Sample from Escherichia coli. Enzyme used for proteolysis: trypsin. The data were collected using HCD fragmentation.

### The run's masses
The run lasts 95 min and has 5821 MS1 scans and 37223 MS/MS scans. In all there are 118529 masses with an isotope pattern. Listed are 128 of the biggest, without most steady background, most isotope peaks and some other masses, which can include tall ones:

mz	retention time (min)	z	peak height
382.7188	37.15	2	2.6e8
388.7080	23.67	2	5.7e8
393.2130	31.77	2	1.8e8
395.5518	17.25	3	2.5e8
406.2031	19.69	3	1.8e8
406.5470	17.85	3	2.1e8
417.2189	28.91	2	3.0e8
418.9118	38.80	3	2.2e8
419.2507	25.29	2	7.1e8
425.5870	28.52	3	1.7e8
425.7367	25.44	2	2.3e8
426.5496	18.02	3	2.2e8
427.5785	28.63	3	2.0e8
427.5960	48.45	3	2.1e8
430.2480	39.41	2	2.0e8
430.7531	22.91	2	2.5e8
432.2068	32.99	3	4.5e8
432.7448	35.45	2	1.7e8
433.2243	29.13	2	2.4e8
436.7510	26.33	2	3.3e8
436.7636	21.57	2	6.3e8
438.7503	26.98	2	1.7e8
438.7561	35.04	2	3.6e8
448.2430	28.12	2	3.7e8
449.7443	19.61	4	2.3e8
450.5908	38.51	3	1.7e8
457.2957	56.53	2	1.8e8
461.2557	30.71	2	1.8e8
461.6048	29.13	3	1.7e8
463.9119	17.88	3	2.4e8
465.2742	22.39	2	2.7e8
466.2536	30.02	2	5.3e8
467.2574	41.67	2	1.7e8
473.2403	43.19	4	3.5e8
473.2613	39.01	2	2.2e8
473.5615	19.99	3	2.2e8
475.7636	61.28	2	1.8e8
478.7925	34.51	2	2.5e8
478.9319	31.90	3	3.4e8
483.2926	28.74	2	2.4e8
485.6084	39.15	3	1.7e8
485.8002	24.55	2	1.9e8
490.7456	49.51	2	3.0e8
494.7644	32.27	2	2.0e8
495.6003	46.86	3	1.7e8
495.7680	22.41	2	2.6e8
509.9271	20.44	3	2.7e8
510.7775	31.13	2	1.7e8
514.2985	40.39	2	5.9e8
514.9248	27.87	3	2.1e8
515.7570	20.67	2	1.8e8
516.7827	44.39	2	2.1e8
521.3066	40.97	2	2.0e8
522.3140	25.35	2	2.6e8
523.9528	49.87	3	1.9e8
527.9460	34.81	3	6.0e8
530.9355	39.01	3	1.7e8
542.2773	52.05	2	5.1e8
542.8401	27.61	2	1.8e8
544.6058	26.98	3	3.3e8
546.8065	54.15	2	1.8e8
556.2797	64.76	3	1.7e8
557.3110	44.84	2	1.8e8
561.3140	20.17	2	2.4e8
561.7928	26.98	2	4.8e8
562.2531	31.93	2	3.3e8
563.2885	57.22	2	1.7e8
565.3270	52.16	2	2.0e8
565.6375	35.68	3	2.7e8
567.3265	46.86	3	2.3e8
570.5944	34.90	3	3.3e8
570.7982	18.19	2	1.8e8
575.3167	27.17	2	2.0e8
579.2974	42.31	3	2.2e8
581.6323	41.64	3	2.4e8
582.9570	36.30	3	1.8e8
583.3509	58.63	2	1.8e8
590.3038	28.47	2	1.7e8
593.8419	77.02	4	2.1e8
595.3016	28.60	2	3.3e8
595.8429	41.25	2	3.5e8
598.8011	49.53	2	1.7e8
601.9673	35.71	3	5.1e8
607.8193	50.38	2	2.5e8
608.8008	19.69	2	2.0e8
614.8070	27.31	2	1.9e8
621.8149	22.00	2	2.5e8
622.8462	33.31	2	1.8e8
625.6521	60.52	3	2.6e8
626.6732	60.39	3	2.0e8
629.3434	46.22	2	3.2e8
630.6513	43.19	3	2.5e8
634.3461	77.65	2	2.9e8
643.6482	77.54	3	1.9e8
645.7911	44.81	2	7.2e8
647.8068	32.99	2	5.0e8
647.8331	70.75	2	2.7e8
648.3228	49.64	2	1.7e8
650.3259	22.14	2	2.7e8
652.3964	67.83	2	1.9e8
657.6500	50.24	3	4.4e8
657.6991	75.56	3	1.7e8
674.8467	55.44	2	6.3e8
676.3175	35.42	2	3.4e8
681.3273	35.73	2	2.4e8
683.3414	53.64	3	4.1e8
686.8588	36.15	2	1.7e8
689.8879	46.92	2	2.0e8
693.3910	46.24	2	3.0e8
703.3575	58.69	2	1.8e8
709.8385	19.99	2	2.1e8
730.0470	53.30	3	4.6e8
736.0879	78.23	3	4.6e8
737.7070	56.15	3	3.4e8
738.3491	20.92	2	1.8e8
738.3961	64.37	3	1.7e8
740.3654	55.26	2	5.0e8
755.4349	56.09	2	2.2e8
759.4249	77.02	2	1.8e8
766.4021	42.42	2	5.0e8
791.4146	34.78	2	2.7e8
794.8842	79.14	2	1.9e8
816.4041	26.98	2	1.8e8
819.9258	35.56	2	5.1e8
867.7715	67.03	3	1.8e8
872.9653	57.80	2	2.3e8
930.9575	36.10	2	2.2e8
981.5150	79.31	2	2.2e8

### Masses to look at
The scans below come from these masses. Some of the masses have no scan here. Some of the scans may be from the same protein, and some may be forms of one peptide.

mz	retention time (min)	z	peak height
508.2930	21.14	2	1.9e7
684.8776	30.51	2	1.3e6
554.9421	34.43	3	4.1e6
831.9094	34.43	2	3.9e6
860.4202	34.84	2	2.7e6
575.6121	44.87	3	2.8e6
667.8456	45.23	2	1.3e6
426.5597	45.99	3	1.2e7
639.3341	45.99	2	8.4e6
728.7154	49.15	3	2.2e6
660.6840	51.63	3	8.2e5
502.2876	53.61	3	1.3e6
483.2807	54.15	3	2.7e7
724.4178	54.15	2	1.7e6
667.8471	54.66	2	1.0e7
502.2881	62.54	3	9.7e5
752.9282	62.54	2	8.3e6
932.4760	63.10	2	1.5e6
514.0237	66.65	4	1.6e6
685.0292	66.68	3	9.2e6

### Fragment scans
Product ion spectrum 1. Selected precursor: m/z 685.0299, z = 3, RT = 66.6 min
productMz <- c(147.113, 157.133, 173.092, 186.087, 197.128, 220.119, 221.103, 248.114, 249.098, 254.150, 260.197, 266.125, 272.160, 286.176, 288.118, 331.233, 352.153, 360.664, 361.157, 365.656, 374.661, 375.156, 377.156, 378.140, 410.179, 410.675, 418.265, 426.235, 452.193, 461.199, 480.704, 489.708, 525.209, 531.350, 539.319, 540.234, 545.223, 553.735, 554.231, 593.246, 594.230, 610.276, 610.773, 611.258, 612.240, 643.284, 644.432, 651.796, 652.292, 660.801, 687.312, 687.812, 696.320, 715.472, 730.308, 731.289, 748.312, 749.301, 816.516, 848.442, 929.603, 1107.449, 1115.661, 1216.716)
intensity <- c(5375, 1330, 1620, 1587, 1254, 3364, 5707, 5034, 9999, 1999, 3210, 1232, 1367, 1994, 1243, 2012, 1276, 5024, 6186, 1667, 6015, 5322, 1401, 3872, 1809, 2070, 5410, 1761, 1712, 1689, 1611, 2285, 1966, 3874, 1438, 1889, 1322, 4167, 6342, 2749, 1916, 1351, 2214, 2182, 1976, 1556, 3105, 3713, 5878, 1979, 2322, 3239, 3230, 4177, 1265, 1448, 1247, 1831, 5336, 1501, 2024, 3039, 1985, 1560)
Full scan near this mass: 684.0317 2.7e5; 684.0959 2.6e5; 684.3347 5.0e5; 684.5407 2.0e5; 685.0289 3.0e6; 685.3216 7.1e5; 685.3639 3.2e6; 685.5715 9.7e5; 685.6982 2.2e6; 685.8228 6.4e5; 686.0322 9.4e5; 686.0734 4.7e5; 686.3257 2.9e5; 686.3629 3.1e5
Marked peaks: 147.113 [y1] | 260.197 [y2] | 331.233 [y3] | 418.265 [y4] | 531.350 [y5] | 644.432 [y6] | 715.472 [y7] | 816.516 [y8] | 929.603 [y9] | 1115.661 [y11] | 1216.716 [y12] | 266.125 [b2] | 248.114 [b2-H2O] | 249.098 [b2-NH3] | 377.156 [b3-H2O] | 378.140 [b3-NH3] | 525.209 [b4-NH3] | 611.258 [b5-H2O] | 612.240 [b5-NH3] | 748.312 [b6-H2O] | 749.301 [b6-NH3] | 374.661 [b6-H2O^2+] | 375.156 [b6-NH3^2+] | 410.179 [b7-H2O^2+] | 410.675 [b7-NH3^2+] | 461.199 [b8-NH3^2+] | 489.708 [b9-NH3^2+] | 1107.449 [b10-NH3] | 553.735 [b10-H2O^2+] | 554.231 [b10-NH3^2+] | 610.276 [b11-H2O^2+] | 610.773 [b11-NH3^2+] | 660.801 [b12-H2O^2+] | 696.320 [b13-H2O^2+] | 173.092 [internal AT] | 254.150 [internal LSA-H2O] | 272.160 [internal LSA] | 286.176 [internal LTA] | 288.118 [internal TGE]
Candidates, best first: {"QHEFSHATGELTALLSAIK": 0.99}
From: Fructose-1,6-bisphosphatase class 1 (fbp, Q8XCF0)

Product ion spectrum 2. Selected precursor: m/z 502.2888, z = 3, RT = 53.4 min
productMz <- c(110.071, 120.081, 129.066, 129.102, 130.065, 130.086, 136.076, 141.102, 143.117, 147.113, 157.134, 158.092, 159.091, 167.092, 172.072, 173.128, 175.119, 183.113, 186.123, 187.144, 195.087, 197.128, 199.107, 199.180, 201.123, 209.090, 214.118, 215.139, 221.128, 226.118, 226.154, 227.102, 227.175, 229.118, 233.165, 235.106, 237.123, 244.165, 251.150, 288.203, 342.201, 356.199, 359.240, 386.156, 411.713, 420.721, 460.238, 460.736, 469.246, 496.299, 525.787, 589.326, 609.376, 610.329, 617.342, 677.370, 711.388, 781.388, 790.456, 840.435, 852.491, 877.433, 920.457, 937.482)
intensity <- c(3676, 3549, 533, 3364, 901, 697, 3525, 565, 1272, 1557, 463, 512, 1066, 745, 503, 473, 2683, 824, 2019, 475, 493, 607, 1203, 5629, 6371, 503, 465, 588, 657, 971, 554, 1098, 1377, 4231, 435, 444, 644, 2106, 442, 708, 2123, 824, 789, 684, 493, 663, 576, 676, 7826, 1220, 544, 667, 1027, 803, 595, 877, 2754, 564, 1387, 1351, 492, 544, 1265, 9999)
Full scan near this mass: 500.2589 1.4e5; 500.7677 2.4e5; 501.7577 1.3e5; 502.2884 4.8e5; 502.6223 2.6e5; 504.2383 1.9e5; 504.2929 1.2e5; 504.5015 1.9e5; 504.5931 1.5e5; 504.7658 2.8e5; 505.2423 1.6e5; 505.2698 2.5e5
Marked peaks: 175.119 [y1] | 711.388 [y5] | 356.199 [y5^2+] | 840.435 [y6] | 420.721 [y6^2+] | 937.482 [y7] | 469.246 [y7^2+] | 525.787 [y8^2+] | 227.175 [b2] | 342.201 [b3] | 158.092 [y1-NH3] | 411.713 [y6-H2O^2+] | 920.457 [y7-NH3] | 460.238 [y7-H2O^2+] | 460.736 [y7-NH3^2+] | 199.180 [a2] | 187.144 [internal TL-CO] | 197.128 [internal TL-H2O] | 199.107 [internal PE-CO] | 201.123 [internal LD-CO] | 209.090 [internal PE-H2O] | 215.139 [internal TL] | 227.102 [internal PE] | 229.118 [internal LD] | 110.071 [immonium H]
Candidates, best first: {"ILDIIPETLH[Carbamidomethyl]QR": 0.70}
From: Fructose-1,6-bisphosphatase class 1 (fbp, Q8XCF0), if the peptide is right

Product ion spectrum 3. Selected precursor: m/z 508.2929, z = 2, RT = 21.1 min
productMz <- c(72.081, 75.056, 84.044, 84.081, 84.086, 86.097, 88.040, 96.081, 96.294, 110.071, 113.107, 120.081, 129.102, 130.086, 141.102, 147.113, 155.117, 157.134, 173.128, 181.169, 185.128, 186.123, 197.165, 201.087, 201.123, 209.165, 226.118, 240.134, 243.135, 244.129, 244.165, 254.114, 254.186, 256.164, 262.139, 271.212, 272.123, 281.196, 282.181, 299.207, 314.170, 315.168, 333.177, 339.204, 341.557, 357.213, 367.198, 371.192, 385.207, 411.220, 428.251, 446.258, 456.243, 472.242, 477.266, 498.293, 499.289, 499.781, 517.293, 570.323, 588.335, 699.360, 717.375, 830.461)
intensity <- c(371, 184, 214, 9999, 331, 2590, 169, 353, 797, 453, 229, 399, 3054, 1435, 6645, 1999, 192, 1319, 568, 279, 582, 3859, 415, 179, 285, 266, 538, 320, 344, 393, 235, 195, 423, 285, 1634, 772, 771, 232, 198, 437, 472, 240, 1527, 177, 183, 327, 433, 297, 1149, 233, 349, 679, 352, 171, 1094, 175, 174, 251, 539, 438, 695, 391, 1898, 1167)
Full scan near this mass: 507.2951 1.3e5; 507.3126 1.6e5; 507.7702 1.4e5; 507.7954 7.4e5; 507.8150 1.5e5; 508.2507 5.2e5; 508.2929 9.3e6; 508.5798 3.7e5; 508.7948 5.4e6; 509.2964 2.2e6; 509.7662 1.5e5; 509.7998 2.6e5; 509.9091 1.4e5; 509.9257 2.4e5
Marked peaks: 147.113 [y1] | 262.139 [y2] | 333.177 [y3] | 446.258 [y4] | 517.293 [y5] | 588.335 [y6] | 717.375 [y7] | 830.461 [y8] | 186.123 [b1] | 299.207 [b2] | 428.251 [b3] | 499.289 [b4] | 570.323 [b5] | 129.102 [y1-H2O] | 130.086 [y1-NH3] | 244.129 [y2-H2O] | 315.168 [y3-H2O] | 699.360 [y7-H2O] | 281.196 [b2-H2O] | 282.181 [b2-NH3] | 411.220 [b3-NH3] | 271.212 [a2] | 499.781 [precursor-NH3^2+] | 254.114 [internal EAA-H2O] | 256.164 [internal AAL] | 272.123 [internal EAA] | 314.170 [internal IEA] | 371.192 [internal ALAD] | 385.207 [internal IEAA] | 84.044 [immonium E-H2O] | 84.081 [immonium K-NH3] | 86.097 [immonium L/I] | 88.040 [immonium D]
Candidates, best first: {"[Carbamidomethyl]-KIEAALADK": 0.80, "K[Carbamidomethyl]IEAALADK": 0.10}
The peaks do not settle the modification site.
From: Ribosome-recycling factor (frr, P0A807)

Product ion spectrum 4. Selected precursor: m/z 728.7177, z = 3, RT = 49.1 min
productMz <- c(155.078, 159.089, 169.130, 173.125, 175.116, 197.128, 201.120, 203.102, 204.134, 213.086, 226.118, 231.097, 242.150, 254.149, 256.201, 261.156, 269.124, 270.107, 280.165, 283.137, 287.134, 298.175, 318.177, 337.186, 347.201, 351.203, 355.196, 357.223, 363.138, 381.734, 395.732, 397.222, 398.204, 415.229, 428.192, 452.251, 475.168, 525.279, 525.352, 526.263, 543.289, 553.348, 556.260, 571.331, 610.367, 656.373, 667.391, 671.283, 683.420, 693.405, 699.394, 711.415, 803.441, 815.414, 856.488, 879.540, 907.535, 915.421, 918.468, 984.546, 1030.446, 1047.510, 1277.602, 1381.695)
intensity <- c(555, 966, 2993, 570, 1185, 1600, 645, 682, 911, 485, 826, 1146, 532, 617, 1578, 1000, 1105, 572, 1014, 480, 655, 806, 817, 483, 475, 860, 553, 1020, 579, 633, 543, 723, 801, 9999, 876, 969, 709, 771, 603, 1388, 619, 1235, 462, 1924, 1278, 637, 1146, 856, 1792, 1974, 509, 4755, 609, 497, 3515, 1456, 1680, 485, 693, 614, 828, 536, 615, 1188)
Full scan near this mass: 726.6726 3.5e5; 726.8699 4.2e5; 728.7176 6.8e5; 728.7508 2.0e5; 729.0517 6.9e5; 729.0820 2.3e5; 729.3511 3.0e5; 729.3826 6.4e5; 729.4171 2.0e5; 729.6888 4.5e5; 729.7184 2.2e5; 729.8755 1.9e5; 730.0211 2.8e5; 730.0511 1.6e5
Marked peaks: 261.156 [y2] | 318.177 [y3] | 415.229 [y4] | 543.289 [y5] | 656.373 [y6] | 803.441 [y7] | 918.468 [y8] | 1047.510 [y9] | 1277.602 [y11] | 357.223 [b3] | 553.348 [b5] | 610.367 [b6] | 711.415 [b7] | 907.535 [b9] | 1381.695 [b13] | 397.222 [y4-H2O] | 398.204 [y4-NH3] | 526.263 [y5-NH3] | 693.405 [b7-H2O] | 395.732 [b8-H2O^2+] | 525.352 [a5] | 683.420 [a7] | 879.540 [a9] | 197.128 [internal PV] | 203.102 [internal TE-CO] | 213.086 [internal TE-H2O] | 226.118 [internal QP] | 231.097 [internal TE] | 242.150 [internal LQ] | 254.149 [internal PVG] | 269.124 [internal PGN] | 280.165 [internal VTP-H2O] | 298.175 [internal VTP] | 355.196 [internal TPVG] | 452.251 [internal PVGTP] | 475.168 [internal TEED] | 556.260 [internal PVTEE] | 671.283 [internal PVTEED]
Candidates, best first: {"RVTPVGTPVTEEDFLQPGNK": 0.99}
From: Fructose-1,6-bisphosphatase class 1 (fbp, Q8XCF0)

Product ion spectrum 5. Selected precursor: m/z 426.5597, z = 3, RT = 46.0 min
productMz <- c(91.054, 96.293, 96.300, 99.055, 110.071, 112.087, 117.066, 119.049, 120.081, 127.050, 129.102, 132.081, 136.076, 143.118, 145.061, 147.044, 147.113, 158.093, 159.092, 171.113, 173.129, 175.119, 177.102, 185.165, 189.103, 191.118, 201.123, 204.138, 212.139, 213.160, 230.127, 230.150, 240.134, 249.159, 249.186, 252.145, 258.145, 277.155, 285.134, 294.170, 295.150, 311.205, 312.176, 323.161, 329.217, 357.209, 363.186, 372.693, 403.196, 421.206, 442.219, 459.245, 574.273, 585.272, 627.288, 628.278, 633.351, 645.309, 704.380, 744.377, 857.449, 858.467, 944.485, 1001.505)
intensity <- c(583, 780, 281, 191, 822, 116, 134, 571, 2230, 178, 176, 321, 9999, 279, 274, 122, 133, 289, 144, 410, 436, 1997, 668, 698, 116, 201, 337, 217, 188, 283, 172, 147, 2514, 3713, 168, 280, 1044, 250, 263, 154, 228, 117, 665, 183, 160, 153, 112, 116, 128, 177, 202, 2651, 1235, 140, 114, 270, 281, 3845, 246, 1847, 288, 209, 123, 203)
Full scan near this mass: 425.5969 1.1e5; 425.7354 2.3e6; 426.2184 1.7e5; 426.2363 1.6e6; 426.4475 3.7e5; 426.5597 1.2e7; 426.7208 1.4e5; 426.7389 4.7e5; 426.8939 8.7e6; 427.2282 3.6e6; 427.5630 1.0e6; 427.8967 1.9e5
Marked peaks: 175.119 [y1] | 312.176 [y2] | 459.245 [y3] | 230.127 [y3^2+] | 574.273 [y4] | 645.309 [y5] | 323.161 [y5^2+] | 744.377 [y6] | 372.693 [y6^2+] | 857.449 [y7] | 944.485 [y8] | 1001.505 [y9] | 277.155 [b2] | 421.206 [b4] | 633.351 [b6] | 158.093 [y1-NH3] | 295.150 [y2-NH3] | 442.219 [y3-NH3] | 628.278 [y5-NH3] | 403.196 [b4-H2O] | 249.159 [a2] | 117.066 [internal GS-CO] | 127.050 [internal GS-H2O] | 143.118 [internal IG-CO] | 145.061 [internal GS] | 171.113 [internal IG] | 173.129 [internal SL-CO] | 185.165 [internal LV-CO] | 201.123 [internal SL] | 213.160 [internal LV] | 240.134 [internal IGS-H2O] | 258.145 [internal IGS] | 285.134 [internal FH] | 110.071 [immonium H] | 112.087 [immonium R-NH3] | 120.081 [immonium F] | 136.076 [immonium Y]
Candidates, best first: {"YIGSLVADFHR": 0.99}
From: Fructose-1,6-bisphosphatase class 1 (fbp, Q8XCF0)

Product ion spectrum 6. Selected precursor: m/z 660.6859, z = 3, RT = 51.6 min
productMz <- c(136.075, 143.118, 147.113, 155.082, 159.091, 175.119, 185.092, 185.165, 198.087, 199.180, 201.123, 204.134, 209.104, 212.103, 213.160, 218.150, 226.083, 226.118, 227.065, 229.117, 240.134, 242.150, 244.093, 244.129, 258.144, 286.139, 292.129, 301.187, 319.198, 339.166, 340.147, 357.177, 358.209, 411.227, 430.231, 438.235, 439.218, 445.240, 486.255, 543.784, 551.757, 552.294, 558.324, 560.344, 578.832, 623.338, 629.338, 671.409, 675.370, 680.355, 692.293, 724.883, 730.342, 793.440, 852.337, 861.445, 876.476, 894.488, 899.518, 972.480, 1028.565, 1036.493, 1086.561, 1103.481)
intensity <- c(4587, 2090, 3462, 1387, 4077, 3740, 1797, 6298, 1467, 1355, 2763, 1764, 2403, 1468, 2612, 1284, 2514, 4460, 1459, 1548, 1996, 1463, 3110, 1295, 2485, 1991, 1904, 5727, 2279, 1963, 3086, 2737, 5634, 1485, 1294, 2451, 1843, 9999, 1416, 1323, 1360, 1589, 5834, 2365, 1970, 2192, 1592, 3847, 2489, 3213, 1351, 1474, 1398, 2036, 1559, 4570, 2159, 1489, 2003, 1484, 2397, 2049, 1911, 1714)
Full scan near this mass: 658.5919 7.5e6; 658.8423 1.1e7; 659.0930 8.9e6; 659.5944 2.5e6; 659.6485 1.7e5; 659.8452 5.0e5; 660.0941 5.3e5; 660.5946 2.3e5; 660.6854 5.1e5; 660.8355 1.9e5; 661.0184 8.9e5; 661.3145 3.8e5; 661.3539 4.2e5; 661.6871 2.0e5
Marked peaks: 147.113 [y1] | 218.150 [y2] | 319.198 [y3] | 560.344 [y5] | 675.370 [y6] | 861.445 [y7] | 1086.561 [y9] | 543.784 [y9^2+] | 213.160 [b2] | 552.294 [b5] | 623.338 [b6] | 680.355 [b7] | 793.440 [b8] | 894.488 [b9] | 201.123 [y2-NH3] | 301.187 [y3-H2O] | 430.231 [y4-NH3] | 972.480 [y8-NH3] | 486.255 [y8-H2O^2+] | 876.476 [b9-H2O] | 185.165 [a2] | 242.150 [internal AGI] | 357.177 [internal DLQ] | 159.091 [immonium W]
Candidates, best first: {"LVMAHAGITPQWDLQTAK": 0.99}
From: Bis(5'-nucleosyl)-tetraphosphatase, symmetrical (apaH, Q8XA15)

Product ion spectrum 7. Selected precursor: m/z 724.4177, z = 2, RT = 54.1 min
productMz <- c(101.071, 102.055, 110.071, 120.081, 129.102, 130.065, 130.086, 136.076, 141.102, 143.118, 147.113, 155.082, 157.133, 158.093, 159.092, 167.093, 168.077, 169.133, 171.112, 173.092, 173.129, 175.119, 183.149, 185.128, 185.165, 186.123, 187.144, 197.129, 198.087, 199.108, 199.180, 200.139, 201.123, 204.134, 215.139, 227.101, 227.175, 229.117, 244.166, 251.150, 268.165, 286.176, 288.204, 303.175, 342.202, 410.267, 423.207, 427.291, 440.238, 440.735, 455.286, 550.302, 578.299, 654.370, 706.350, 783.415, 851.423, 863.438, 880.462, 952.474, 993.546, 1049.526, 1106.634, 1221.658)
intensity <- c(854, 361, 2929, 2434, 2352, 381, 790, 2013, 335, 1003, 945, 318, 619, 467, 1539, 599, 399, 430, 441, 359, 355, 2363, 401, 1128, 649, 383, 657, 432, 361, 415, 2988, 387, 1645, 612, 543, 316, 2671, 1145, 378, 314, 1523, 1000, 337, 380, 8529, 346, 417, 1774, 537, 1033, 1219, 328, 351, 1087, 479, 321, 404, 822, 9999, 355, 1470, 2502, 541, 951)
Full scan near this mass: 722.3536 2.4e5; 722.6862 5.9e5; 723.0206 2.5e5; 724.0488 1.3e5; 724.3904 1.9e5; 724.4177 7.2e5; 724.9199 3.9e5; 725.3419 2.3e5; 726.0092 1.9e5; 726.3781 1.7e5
Marked peaks: 175.119 [y1] | 303.175 [y2] | 440.238 [y3] | 654.370 [y5] | 783.415 [y6] | 880.462 [y7] | 440.735 [y7^2+] | 993.546 [y8] | 1106.634 [y9] | 1221.658 [y10] | 227.175 [b2] | 342.202 [b3] | 455.286 [b4] | 158.093 [y1-NH3] | 423.207 [y3-NH3] | 863.438 [y7-NH3] | 199.180 [a2] | 427.291 [a4] | 187.144 [internal TL-CO] | 197.129 [internal TL-H2O] | 199.108 [internal PE-CO] | 201.123 [internal LD-CO] | 215.139 [internal TL] | 227.101 [internal PE] | 229.117 [internal LD] | 251.150 [internal LH] | 706.350 [internal PETLHQ] | 101.071 [immonium Q] | 102.055 [immonium E] | 110.071 [immonium H]
Candidates, best first: {"ILDIIPETLHQR": 0.99}
From: Fructose-1,6-bisphosphatase class 1 (fbp, Q8XCF0)

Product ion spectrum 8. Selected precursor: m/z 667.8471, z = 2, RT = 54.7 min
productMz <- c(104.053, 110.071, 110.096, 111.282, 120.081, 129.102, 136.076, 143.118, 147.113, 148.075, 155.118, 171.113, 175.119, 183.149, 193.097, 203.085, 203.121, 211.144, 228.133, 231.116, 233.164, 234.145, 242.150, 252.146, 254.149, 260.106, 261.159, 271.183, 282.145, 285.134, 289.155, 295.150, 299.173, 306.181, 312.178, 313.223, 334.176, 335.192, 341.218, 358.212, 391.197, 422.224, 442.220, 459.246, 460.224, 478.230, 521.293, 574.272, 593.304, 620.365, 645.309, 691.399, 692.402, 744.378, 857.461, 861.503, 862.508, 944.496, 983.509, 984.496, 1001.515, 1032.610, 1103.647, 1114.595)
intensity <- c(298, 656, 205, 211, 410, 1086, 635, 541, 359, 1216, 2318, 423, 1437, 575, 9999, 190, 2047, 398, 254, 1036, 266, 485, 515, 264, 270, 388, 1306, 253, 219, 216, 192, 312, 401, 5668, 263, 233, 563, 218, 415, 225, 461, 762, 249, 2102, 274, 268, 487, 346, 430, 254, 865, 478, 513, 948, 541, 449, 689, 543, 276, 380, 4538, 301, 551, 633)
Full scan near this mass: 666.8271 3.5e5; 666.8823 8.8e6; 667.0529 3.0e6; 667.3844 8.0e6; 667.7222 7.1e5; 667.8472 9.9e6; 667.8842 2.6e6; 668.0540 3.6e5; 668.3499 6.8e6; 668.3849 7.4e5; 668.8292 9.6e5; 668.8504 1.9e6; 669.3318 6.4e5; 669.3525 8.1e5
Compared with scan 5, the neutral mass is about 57.02 Da heavier. The peaks in common include scan 5's y2, y3, y4, y5, y6, y7, y8 and y9. Shifted by that mass: scan 5's b2 to 334.176, b4 to 478.230.
Marked peaks: 175.119 [y1] | 312.178 [y2] | 459.246 [y3] | 574.272 [y4] | 645.309 [y5] | 744.378 [y6] | 857.461 [y7] | 944.496 [y8] | 1001.515 [y9] | 1114.595 [y10] | 334.176 [b2] | 391.197 [b3] | 478.230 [b4] | 295.150 [y2-NH3] | 442.220 [y3-NH3] | 983.509 [y9-H2O] | 984.496 [y9-NH3] | 460.224 [b4-H2O] | 193.097 [a1] | 306.181 [a2] | 143.118 [internal IG-CO] | 171.113 [internal IG] | 285.134 [internal FH] | 110.071 [immonium H] | 120.081 [immonium F] | 136.076 [immonium Y]
Candidates, best first: {"[Carbamidomethyl]-YIGSLVADFHR": 0.80}
From: Fructose-1,6-bisphosphatase class 1 (fbp, Q8XCF0), if the peptide is right

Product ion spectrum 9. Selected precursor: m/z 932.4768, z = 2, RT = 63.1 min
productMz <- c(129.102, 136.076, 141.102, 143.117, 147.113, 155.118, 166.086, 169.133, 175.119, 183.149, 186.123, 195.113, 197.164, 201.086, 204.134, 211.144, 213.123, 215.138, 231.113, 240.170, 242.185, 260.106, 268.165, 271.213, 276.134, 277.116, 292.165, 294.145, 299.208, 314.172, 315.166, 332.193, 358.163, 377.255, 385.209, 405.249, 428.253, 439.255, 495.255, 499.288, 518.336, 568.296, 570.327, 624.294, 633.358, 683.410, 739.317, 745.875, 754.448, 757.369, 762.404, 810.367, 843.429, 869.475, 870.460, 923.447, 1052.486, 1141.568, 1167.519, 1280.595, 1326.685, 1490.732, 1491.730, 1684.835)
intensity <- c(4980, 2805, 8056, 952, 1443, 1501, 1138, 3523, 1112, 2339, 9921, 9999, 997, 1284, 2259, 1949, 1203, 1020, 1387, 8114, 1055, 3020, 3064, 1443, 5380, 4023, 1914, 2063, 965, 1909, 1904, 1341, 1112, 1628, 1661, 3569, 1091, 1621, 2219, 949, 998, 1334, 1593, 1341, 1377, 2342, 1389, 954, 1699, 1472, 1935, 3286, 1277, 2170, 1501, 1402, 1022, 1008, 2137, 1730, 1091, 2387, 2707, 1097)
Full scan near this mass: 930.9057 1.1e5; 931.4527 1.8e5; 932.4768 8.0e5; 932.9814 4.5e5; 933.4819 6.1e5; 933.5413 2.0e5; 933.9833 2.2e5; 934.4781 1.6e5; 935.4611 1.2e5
Marked peaks: 166.086 [y1] | 294.145 [y2] | 299.208 [b2] | 428.253 [b3] | 499.288 [b4] | 570.327 [b5] | 683.410 [b6] | 754.448 [b7] | 869.475 [b8] | 1326.685 [b12] | 276.134 [y2-H2O] | 277.116 [y2-NH3] | 271.213 [a2]
Candidates, best first: {"K[Carbamidomethyl]IEAALADKEAELMQF": 0.40, "[Carbamidomethyl]-KIEAALADKEAELMQF": 0.25, "KIE[Carbamidomethyl]AALADKEAELMQF": 0.10}
The peaks do not settle the modification site.
From: Ribosome-recycling factor (frr, P0A807), if the peptide is right

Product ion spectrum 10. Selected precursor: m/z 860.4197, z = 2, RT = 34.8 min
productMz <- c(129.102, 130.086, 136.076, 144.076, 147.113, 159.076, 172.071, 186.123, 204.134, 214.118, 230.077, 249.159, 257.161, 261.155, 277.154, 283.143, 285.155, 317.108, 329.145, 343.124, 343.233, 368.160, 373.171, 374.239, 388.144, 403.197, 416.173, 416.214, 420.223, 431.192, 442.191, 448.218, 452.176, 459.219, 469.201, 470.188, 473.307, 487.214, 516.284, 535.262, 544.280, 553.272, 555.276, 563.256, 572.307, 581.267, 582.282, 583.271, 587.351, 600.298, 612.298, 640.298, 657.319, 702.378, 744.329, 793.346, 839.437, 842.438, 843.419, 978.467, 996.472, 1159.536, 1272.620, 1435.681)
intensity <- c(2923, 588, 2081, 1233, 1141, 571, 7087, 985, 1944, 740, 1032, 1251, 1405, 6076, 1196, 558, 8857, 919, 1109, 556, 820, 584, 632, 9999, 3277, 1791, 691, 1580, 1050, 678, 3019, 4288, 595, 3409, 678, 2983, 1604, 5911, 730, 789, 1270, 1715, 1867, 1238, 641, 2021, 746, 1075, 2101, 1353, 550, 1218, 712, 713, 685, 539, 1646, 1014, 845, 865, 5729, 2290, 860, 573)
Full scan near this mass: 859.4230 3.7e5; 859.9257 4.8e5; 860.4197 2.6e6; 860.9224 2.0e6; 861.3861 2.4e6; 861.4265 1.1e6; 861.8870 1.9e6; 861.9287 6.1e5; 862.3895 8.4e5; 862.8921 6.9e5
Marked peaks: 147.113 [y1] | 204.134 [y2] | 416.214 [y4] | 553.272 [y5] | 640.298 [y6] | 996.472 [y10] | 1159.536 [y11] | 1272.620 [y12] | 1435.681 [y13] | 172.071 [b2] | 285.155 [b3] | 448.218 [b4] | 129.102 [y1-H2O] | 130.086 [y1-NH3] | 186.123 [y2-H2O] | 535.262 [y5-H2O] | 978.467 [y10-H2O] | 144.076 [a2] | 257.161 [a3] | 420.223 [a4] | 581.267 [internal PSTASH] | 136.076 [immonium Y]
Candidates, best first: {"[Carbamidomethyl]-GGIYLYPSTASHPDGK": 0.70}
From: Fructose-1,6-bisphosphatase class 1 (fbp, Q8XCF0), if the peptide is right

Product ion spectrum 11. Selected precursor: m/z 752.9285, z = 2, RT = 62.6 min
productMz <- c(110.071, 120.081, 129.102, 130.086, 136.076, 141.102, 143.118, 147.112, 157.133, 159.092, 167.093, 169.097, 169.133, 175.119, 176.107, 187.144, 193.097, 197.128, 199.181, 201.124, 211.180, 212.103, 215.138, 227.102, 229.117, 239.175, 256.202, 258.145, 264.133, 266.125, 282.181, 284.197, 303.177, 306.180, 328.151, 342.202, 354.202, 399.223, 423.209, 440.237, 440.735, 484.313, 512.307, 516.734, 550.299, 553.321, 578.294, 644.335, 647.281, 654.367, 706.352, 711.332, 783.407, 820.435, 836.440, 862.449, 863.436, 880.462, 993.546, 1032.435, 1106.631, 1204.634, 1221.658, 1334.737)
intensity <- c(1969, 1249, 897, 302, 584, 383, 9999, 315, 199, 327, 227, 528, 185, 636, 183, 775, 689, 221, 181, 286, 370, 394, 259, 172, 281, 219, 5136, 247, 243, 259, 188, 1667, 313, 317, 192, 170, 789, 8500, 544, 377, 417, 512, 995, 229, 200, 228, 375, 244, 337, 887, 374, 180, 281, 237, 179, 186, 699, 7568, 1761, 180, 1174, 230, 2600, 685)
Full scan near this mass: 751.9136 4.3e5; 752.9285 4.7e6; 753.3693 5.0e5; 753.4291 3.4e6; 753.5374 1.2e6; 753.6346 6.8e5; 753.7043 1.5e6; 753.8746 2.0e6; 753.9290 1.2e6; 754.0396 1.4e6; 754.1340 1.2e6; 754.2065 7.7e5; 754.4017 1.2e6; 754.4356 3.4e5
Against scan 7, this peptide measures about 57.02 Da heavier. Recurring here: that scan's y3, y5, y6, y7, y7^2+, y8, y9 and y10. Moved by the same mass: scan 7's b2 to 284.197, b3 to 399.223, b4 to 512.307.
Marked peaks: 175.119 [y1] | 303.177 [y2] | 440.237 [y3] | 553.321 [y4] | 654.367 [y5] | 783.407 [y6] | 880.462 [y7] | 440.735 [y7^2+] | 993.546 [y8] | 1106.631 [y9] | 1221.658 [y10] | 1334.737 [y11] | 284.197 [b2] | 399.223 [b3] | 512.307 [b4] | 423.209 [y3-NH3] | 862.449 [y7-H2O] | 863.436 [y7-NH3] | 1204.634 [y10-NH3] | 143.118 [a1] | 256.202 [a2] | 484.313 [a4] | 187.144 [internal TL-CO] | 197.128 [internal TL-H2O] | 201.124 [internal LD-CO] | 215.138 [internal TL] | 227.102 [internal PE] | 229.117 [internal LD] | 266.125 [internal HQ] | 328.151 [internal PET] | 342.202 [internal LDI] | 578.294 [internal PETLH] | 706.352 [internal PETLHQ] | 110.071 [immonium H]
Candidates, best first: {"[Carbamidomethyl]-ILDIIPETLHQR": 0.90}
From: Fructose-1,6-bisphosphatase class 1 (fbp, Q8XCF0)

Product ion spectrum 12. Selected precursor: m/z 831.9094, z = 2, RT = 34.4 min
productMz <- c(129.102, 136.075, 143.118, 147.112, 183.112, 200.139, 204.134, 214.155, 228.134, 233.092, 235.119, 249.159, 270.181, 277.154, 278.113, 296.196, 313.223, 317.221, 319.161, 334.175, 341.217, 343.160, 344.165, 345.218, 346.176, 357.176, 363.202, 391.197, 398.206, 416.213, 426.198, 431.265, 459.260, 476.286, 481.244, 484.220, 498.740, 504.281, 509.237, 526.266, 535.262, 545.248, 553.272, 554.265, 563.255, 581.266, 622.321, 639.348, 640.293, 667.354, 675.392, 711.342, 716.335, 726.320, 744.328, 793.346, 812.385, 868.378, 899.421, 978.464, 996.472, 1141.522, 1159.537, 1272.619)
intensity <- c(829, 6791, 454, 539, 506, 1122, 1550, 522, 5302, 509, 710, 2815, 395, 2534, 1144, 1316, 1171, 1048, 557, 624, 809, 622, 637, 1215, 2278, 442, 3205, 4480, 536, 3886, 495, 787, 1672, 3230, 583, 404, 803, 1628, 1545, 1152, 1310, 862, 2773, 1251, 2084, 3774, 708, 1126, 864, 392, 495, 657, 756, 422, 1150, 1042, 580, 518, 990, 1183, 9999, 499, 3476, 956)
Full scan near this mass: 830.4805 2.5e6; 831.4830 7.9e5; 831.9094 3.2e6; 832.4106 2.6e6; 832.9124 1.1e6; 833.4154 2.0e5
Marked peaks: 147.112 [y1] | 204.134 [y2] | 319.161 [y3] | 416.213 [y4] | 553.272 [y5] | 711.342 [y7] | 812.385 [y8] | 899.421 [y9] | 996.472 [y10] | 498.740 [y10^2+] | 1159.537 [y11] | 1272.619 [y12] | 228.134 [b3] | 391.197 [b4] | 504.281 [b5] | 129.102 [y1-H2O] | 398.206 [y4-H2O] | 535.262 [y5-H2O] | 978.464 [y10-H2O] | 1141.522 [y11-H2O] | 200.139 [a3] | 363.202 [a4] | 476.286 [a5] | 235.119 [internal HP] | 249.159 [internal IY-CO] | 277.154 [internal IY] | 334.175 [internal GIY] | 357.176 [internal PSTA] | 581.266 [internal PSTASH] | 136.075 [immonium Y]
Candidates, best first: {"GGIYLYPSTASHPDGK": 0.99}
From: Fructose-1,6-bisphosphatase class 1 (fbp, Q8XCF0)

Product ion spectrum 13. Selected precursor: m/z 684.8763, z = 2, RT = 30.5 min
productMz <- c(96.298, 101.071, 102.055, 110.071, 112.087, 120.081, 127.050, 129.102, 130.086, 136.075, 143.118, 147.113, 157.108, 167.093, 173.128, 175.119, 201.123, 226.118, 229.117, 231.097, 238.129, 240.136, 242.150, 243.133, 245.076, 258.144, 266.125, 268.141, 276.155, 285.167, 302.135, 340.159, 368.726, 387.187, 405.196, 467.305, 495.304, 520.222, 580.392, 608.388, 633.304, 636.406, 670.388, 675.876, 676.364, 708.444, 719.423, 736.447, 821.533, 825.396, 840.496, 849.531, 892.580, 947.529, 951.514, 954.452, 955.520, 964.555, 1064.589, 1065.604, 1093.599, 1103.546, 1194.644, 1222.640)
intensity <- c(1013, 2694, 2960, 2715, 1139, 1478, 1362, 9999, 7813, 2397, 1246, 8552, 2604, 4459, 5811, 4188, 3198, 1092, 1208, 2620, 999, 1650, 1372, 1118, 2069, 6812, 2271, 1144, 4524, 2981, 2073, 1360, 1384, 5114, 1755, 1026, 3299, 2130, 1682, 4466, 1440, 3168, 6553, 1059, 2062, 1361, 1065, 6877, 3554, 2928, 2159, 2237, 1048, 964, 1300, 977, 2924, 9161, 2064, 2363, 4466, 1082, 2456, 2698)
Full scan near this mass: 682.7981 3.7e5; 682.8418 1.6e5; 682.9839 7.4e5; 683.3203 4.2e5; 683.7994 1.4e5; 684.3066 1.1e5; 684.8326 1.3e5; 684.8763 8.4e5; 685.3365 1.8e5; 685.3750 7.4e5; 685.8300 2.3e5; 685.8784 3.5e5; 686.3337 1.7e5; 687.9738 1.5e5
Marked peaks: 147.113 [y1] | 276.155 [y2] | 405.196 [y3] | 520.222 [y4] | 633.304 [y5] | 285.167 [b2] | 495.304 [b4] | 608.388 [b5] | 736.447 [b6] | 368.726 [b6^2+] | 849.531 [b7] | 964.555 [b8] | 1093.599 [b9] | 1222.640 [b10] | 129.102 [y1-H2O] | 130.086 [y1-NH3] | 258.144 [y2-H2O] | 387.187 [y3-H2O] | 1194.644 [y10-H2O] | 268.141 [b2-NH3] | 719.423 [b6-NH3] | 947.529 [b8-NH3] | 467.305 [a4] | 580.392 [a5] | 821.533 [a7] | 1065.604 [a9] | 675.876 [precursor-H2O^2+] | 676.364 [precursor-NH3^2+] | 201.123 [internal ID-CO] | 226.118 [internal QP] | 229.117 [internal ID] | 242.150 [internal LQ] | 245.076 [internal DE] | 101.071 [immonium Q] | 102.055 [immonium E] | 112.087 [immonium R-NH3]
Candidates, best first: {"RQPLLQIDEEK": 0.99}
From: Bis(5'-nucleosyl)-tetraphosphatase, symmetrical (apaH, Q8XA15)

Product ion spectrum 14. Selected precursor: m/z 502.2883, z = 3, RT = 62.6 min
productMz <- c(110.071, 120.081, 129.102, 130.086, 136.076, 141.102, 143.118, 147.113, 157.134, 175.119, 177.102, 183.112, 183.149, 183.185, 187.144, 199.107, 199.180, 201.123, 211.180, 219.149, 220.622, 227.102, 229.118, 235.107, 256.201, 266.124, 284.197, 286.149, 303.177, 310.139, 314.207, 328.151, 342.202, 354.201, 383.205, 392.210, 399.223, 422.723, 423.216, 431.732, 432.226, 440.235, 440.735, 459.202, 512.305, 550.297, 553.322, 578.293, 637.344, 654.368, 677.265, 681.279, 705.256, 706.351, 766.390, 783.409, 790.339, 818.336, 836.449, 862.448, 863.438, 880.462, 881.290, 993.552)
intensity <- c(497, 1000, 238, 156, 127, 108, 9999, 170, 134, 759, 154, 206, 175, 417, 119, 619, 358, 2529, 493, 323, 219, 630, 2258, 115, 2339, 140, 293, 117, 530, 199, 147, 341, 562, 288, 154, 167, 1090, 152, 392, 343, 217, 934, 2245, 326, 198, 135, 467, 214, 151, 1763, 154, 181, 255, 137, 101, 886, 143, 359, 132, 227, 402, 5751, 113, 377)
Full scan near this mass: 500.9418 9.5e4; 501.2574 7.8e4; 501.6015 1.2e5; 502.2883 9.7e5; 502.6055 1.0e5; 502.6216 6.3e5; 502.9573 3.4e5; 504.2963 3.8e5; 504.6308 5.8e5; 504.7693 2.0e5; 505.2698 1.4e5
The same neutral mass as scan 11, at another charge and at about the same time. Recurring here: that scan's y2, y3, y4, y5, y6, y7, y7^2+ and y8.
Marked peaks: 175.119 [y1] | 303.177 [y2] | 440.235 [y3] | 220.622 [y3^2+] | 553.322 [y4] | 654.368 [y5] | 783.409 [y6] | 392.210 [y6^2+] | 880.462 [y7] | 440.735 [y7^2+] | 993.552 [y8] | 284.197 [b2] | 399.223 [b3] | 512.305 [b4] | 286.149 [y2-NH3] | 637.344 [y5-NH3] | 766.390 [y6-NH3] | 383.205 [y6-H2O^2+] | 862.448 [y7-H2O] | 863.438 [y7-NH3] | 431.732 [y7-H2O^2+] | 432.226 [y7-NH3^2+] | 143.118 [a1] | 256.201 [a2] | 199.107 [internal PE-CO] | 201.123 [internal LD-CO] | 227.102 [internal PE] | 229.118 [internal LD] | 266.124 [internal HQ] | 310.139 [internal PET-H2O] | 328.151 [internal PET] | 342.202 [internal LDI] | 578.293 [internal PETLH] | 706.351 [internal PETLHQ] | 110.071 [immonium H]
Candidates, best first: {"[Carbamidomethyl]-ILDIIPETLHQR": 0.75}
From: Fructose-1,6-bisphosphatase class 1 (fbp, Q8XCF0), if the peptide is right

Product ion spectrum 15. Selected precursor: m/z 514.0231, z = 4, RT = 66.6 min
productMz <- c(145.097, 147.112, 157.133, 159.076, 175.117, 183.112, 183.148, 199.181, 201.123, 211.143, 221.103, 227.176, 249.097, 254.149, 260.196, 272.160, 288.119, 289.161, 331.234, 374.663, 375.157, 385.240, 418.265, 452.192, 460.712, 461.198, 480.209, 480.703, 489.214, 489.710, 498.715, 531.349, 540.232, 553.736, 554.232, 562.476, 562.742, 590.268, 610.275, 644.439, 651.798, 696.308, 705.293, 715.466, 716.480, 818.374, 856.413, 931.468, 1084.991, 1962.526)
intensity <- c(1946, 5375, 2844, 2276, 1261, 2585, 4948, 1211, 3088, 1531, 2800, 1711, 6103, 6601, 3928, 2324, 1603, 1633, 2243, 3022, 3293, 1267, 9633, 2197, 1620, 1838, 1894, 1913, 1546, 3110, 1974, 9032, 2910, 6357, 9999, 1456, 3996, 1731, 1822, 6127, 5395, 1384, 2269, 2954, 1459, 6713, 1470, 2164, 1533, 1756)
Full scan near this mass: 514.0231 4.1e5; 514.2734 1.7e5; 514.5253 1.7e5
The same neutral mass as scan 1, at another charge and at about the same time. Recurring here: scan 1's y1, y2, y3, y4, y5, y6 and y7.
Marked peaks: 147.112 [y1] | 260.196 [y2] | 331.234 [y3] | 418.265 [y4] | 531.349 [y5] | 644.439 [y6] | 715.466 [y7] | 562.742 [b10^2+] | 201.123 [y4-NH3^2+] | 249.097 [b2-NH3] | 374.663 [b6-H2O^2+] | 375.157 [b6-NH3^2+] | 461.198 [b8-NH3^2+] | 489.214 [b9-H2O^2+] | 489.710 [b9-NH3^2+] | 553.736 [b10-H2O^2+] | 554.232 [b10-NH3^2+] | 610.275 [b11-H2O^2+] | 696.308 [b13-H2O^2+] | 159.076 [internal TG] | 199.181 [internal LL-CO] | 227.176 [internal LL] | 254.149 [internal LSA-H2O] | 272.160 [internal LSA] | 288.119 [internal TGE]
Candidates, best first: {"QHEFSHATGELTALLSAIK": 0.90}
From: Fructose-1,6-bisphosphatase class 1 (fbp, Q8XCF0)

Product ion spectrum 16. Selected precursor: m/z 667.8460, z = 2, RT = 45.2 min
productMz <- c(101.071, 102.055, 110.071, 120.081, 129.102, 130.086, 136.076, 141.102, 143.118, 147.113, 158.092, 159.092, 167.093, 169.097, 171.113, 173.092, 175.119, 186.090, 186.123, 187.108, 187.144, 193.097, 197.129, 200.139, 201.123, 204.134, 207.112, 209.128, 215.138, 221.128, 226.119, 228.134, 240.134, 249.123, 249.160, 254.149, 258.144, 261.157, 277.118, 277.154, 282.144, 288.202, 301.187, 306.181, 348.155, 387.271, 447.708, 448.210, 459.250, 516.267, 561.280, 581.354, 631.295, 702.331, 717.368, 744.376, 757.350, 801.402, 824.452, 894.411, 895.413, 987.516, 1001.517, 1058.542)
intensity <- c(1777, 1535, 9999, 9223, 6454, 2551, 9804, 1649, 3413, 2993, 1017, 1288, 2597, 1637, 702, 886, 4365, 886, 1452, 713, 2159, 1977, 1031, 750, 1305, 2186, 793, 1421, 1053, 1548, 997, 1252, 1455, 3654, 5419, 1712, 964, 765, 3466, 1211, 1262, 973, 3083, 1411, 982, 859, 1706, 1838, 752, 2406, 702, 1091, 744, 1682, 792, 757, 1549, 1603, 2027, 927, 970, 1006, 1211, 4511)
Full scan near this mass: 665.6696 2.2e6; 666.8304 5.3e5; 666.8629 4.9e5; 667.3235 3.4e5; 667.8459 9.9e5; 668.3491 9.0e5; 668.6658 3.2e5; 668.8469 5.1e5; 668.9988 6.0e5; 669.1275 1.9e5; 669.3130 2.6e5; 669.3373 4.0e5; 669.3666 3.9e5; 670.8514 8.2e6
Relative to scan 5, this peptide measures about 57.02 Da heavier. Shared peaks include that scan's b2 and y1. Shifted by that mass: that scan's y3 to 516.267, y4 to 631.295, y5 to 702.331, y6 to 801.402, y8 to 1001.517.
Marked peaks: 175.119 [y1] | 516.267 [y3] | 631.295 [y4] | 702.331 [y5] | 801.402 [y6] | 1001.517 [y8] | 1058.542 [y9] | 277.154 [b2] | 158.092 [y1-NH3] | 249.160 [a2] | 306.181 [a3] | 143.118 [internal IG-CO] | 171.113 [internal IG] | 201.123 [internal SL] | 240.134 [internal IGS-H2O] | 258.144 [internal IGS] | 110.071 [immonium H] | 120.081 [immonium F] | 136.076 [immonium Y]
Candidates, best first: {"YIGSLVADFH[Carbamidomethyl]R": 0.70}
From: Fructose-1,6-bisphosphatase class 1 (fbp, Q8XCF0), if the peptide is right

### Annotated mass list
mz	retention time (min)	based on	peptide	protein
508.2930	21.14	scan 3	[Carbamidomethyl]-KIEAALADK (site uncertain)	frr
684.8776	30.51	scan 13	RQPLLQIDEEK	apaH
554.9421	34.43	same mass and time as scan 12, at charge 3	GGIYLYPSTASHPDGK	fbp
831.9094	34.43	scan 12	GGIYLYPSTASHPDGK	fbp
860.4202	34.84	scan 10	[Carbamidomethyl]-GGIYLYPSTASHPDGK (uncertain)	fbp, if the peptide is right
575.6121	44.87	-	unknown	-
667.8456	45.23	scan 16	YIGSLVADFH[Carbamidomethyl]R (uncertain)	fbp, if the peptide is right
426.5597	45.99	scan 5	YIGSLVADFHR	fbp
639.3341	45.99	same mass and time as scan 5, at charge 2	YIGSLVADFHR	fbp
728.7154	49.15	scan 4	RVTPVGTPVTEEDFLQPGNK	fbp
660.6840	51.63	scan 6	LVMAHAGITPQWDLQTAK	apaH
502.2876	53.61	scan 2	ILDIIPETLH[Carbamidomethyl]QR (uncertain)	fbp, if the peptide is right
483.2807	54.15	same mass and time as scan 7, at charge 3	ILDIIPETLHQR	fbp
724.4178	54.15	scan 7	ILDIIPETLHQR	fbp
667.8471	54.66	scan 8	[Carbamidomethyl]-YIGSLVADFHR (uncertain)	fbp, if the peptide is right
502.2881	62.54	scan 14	[Carbamidomethyl]-ILDIIPETLHQR (uncertain)	fbp, if the peptide is right
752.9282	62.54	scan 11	[Carbamidomethyl]-ILDIIPETLHQR	fbp
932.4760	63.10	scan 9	K[Carbamidomethyl]IEAALADKEAELMQF (only a guess)	frr, if the peptide is right
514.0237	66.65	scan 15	QHEFSHATGELTALLSAIK	fbp
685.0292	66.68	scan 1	QHEFSHATGELTALLSAIK	fbp

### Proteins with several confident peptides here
- Scans 1, 4, 5, 7, 11, 12 and 15: 5 peptides of Fructose-1,6-bisphosphatase class 1 (fbp, Q8XCF0). These scans cover residues 12-30, 133-152, 239-249, 254-269 and 297-308 of its 332 residues. Scans 2, 8, 10, 14 and 16 may belong here too.
- Scans 6 and 13: 2 peptides of Bis(5'-nucleosyl)-tetraphosphatase, symmetrical (apaH, Q8XA15). These scans cover residues 104-114 and 116-133 of its 282 residues.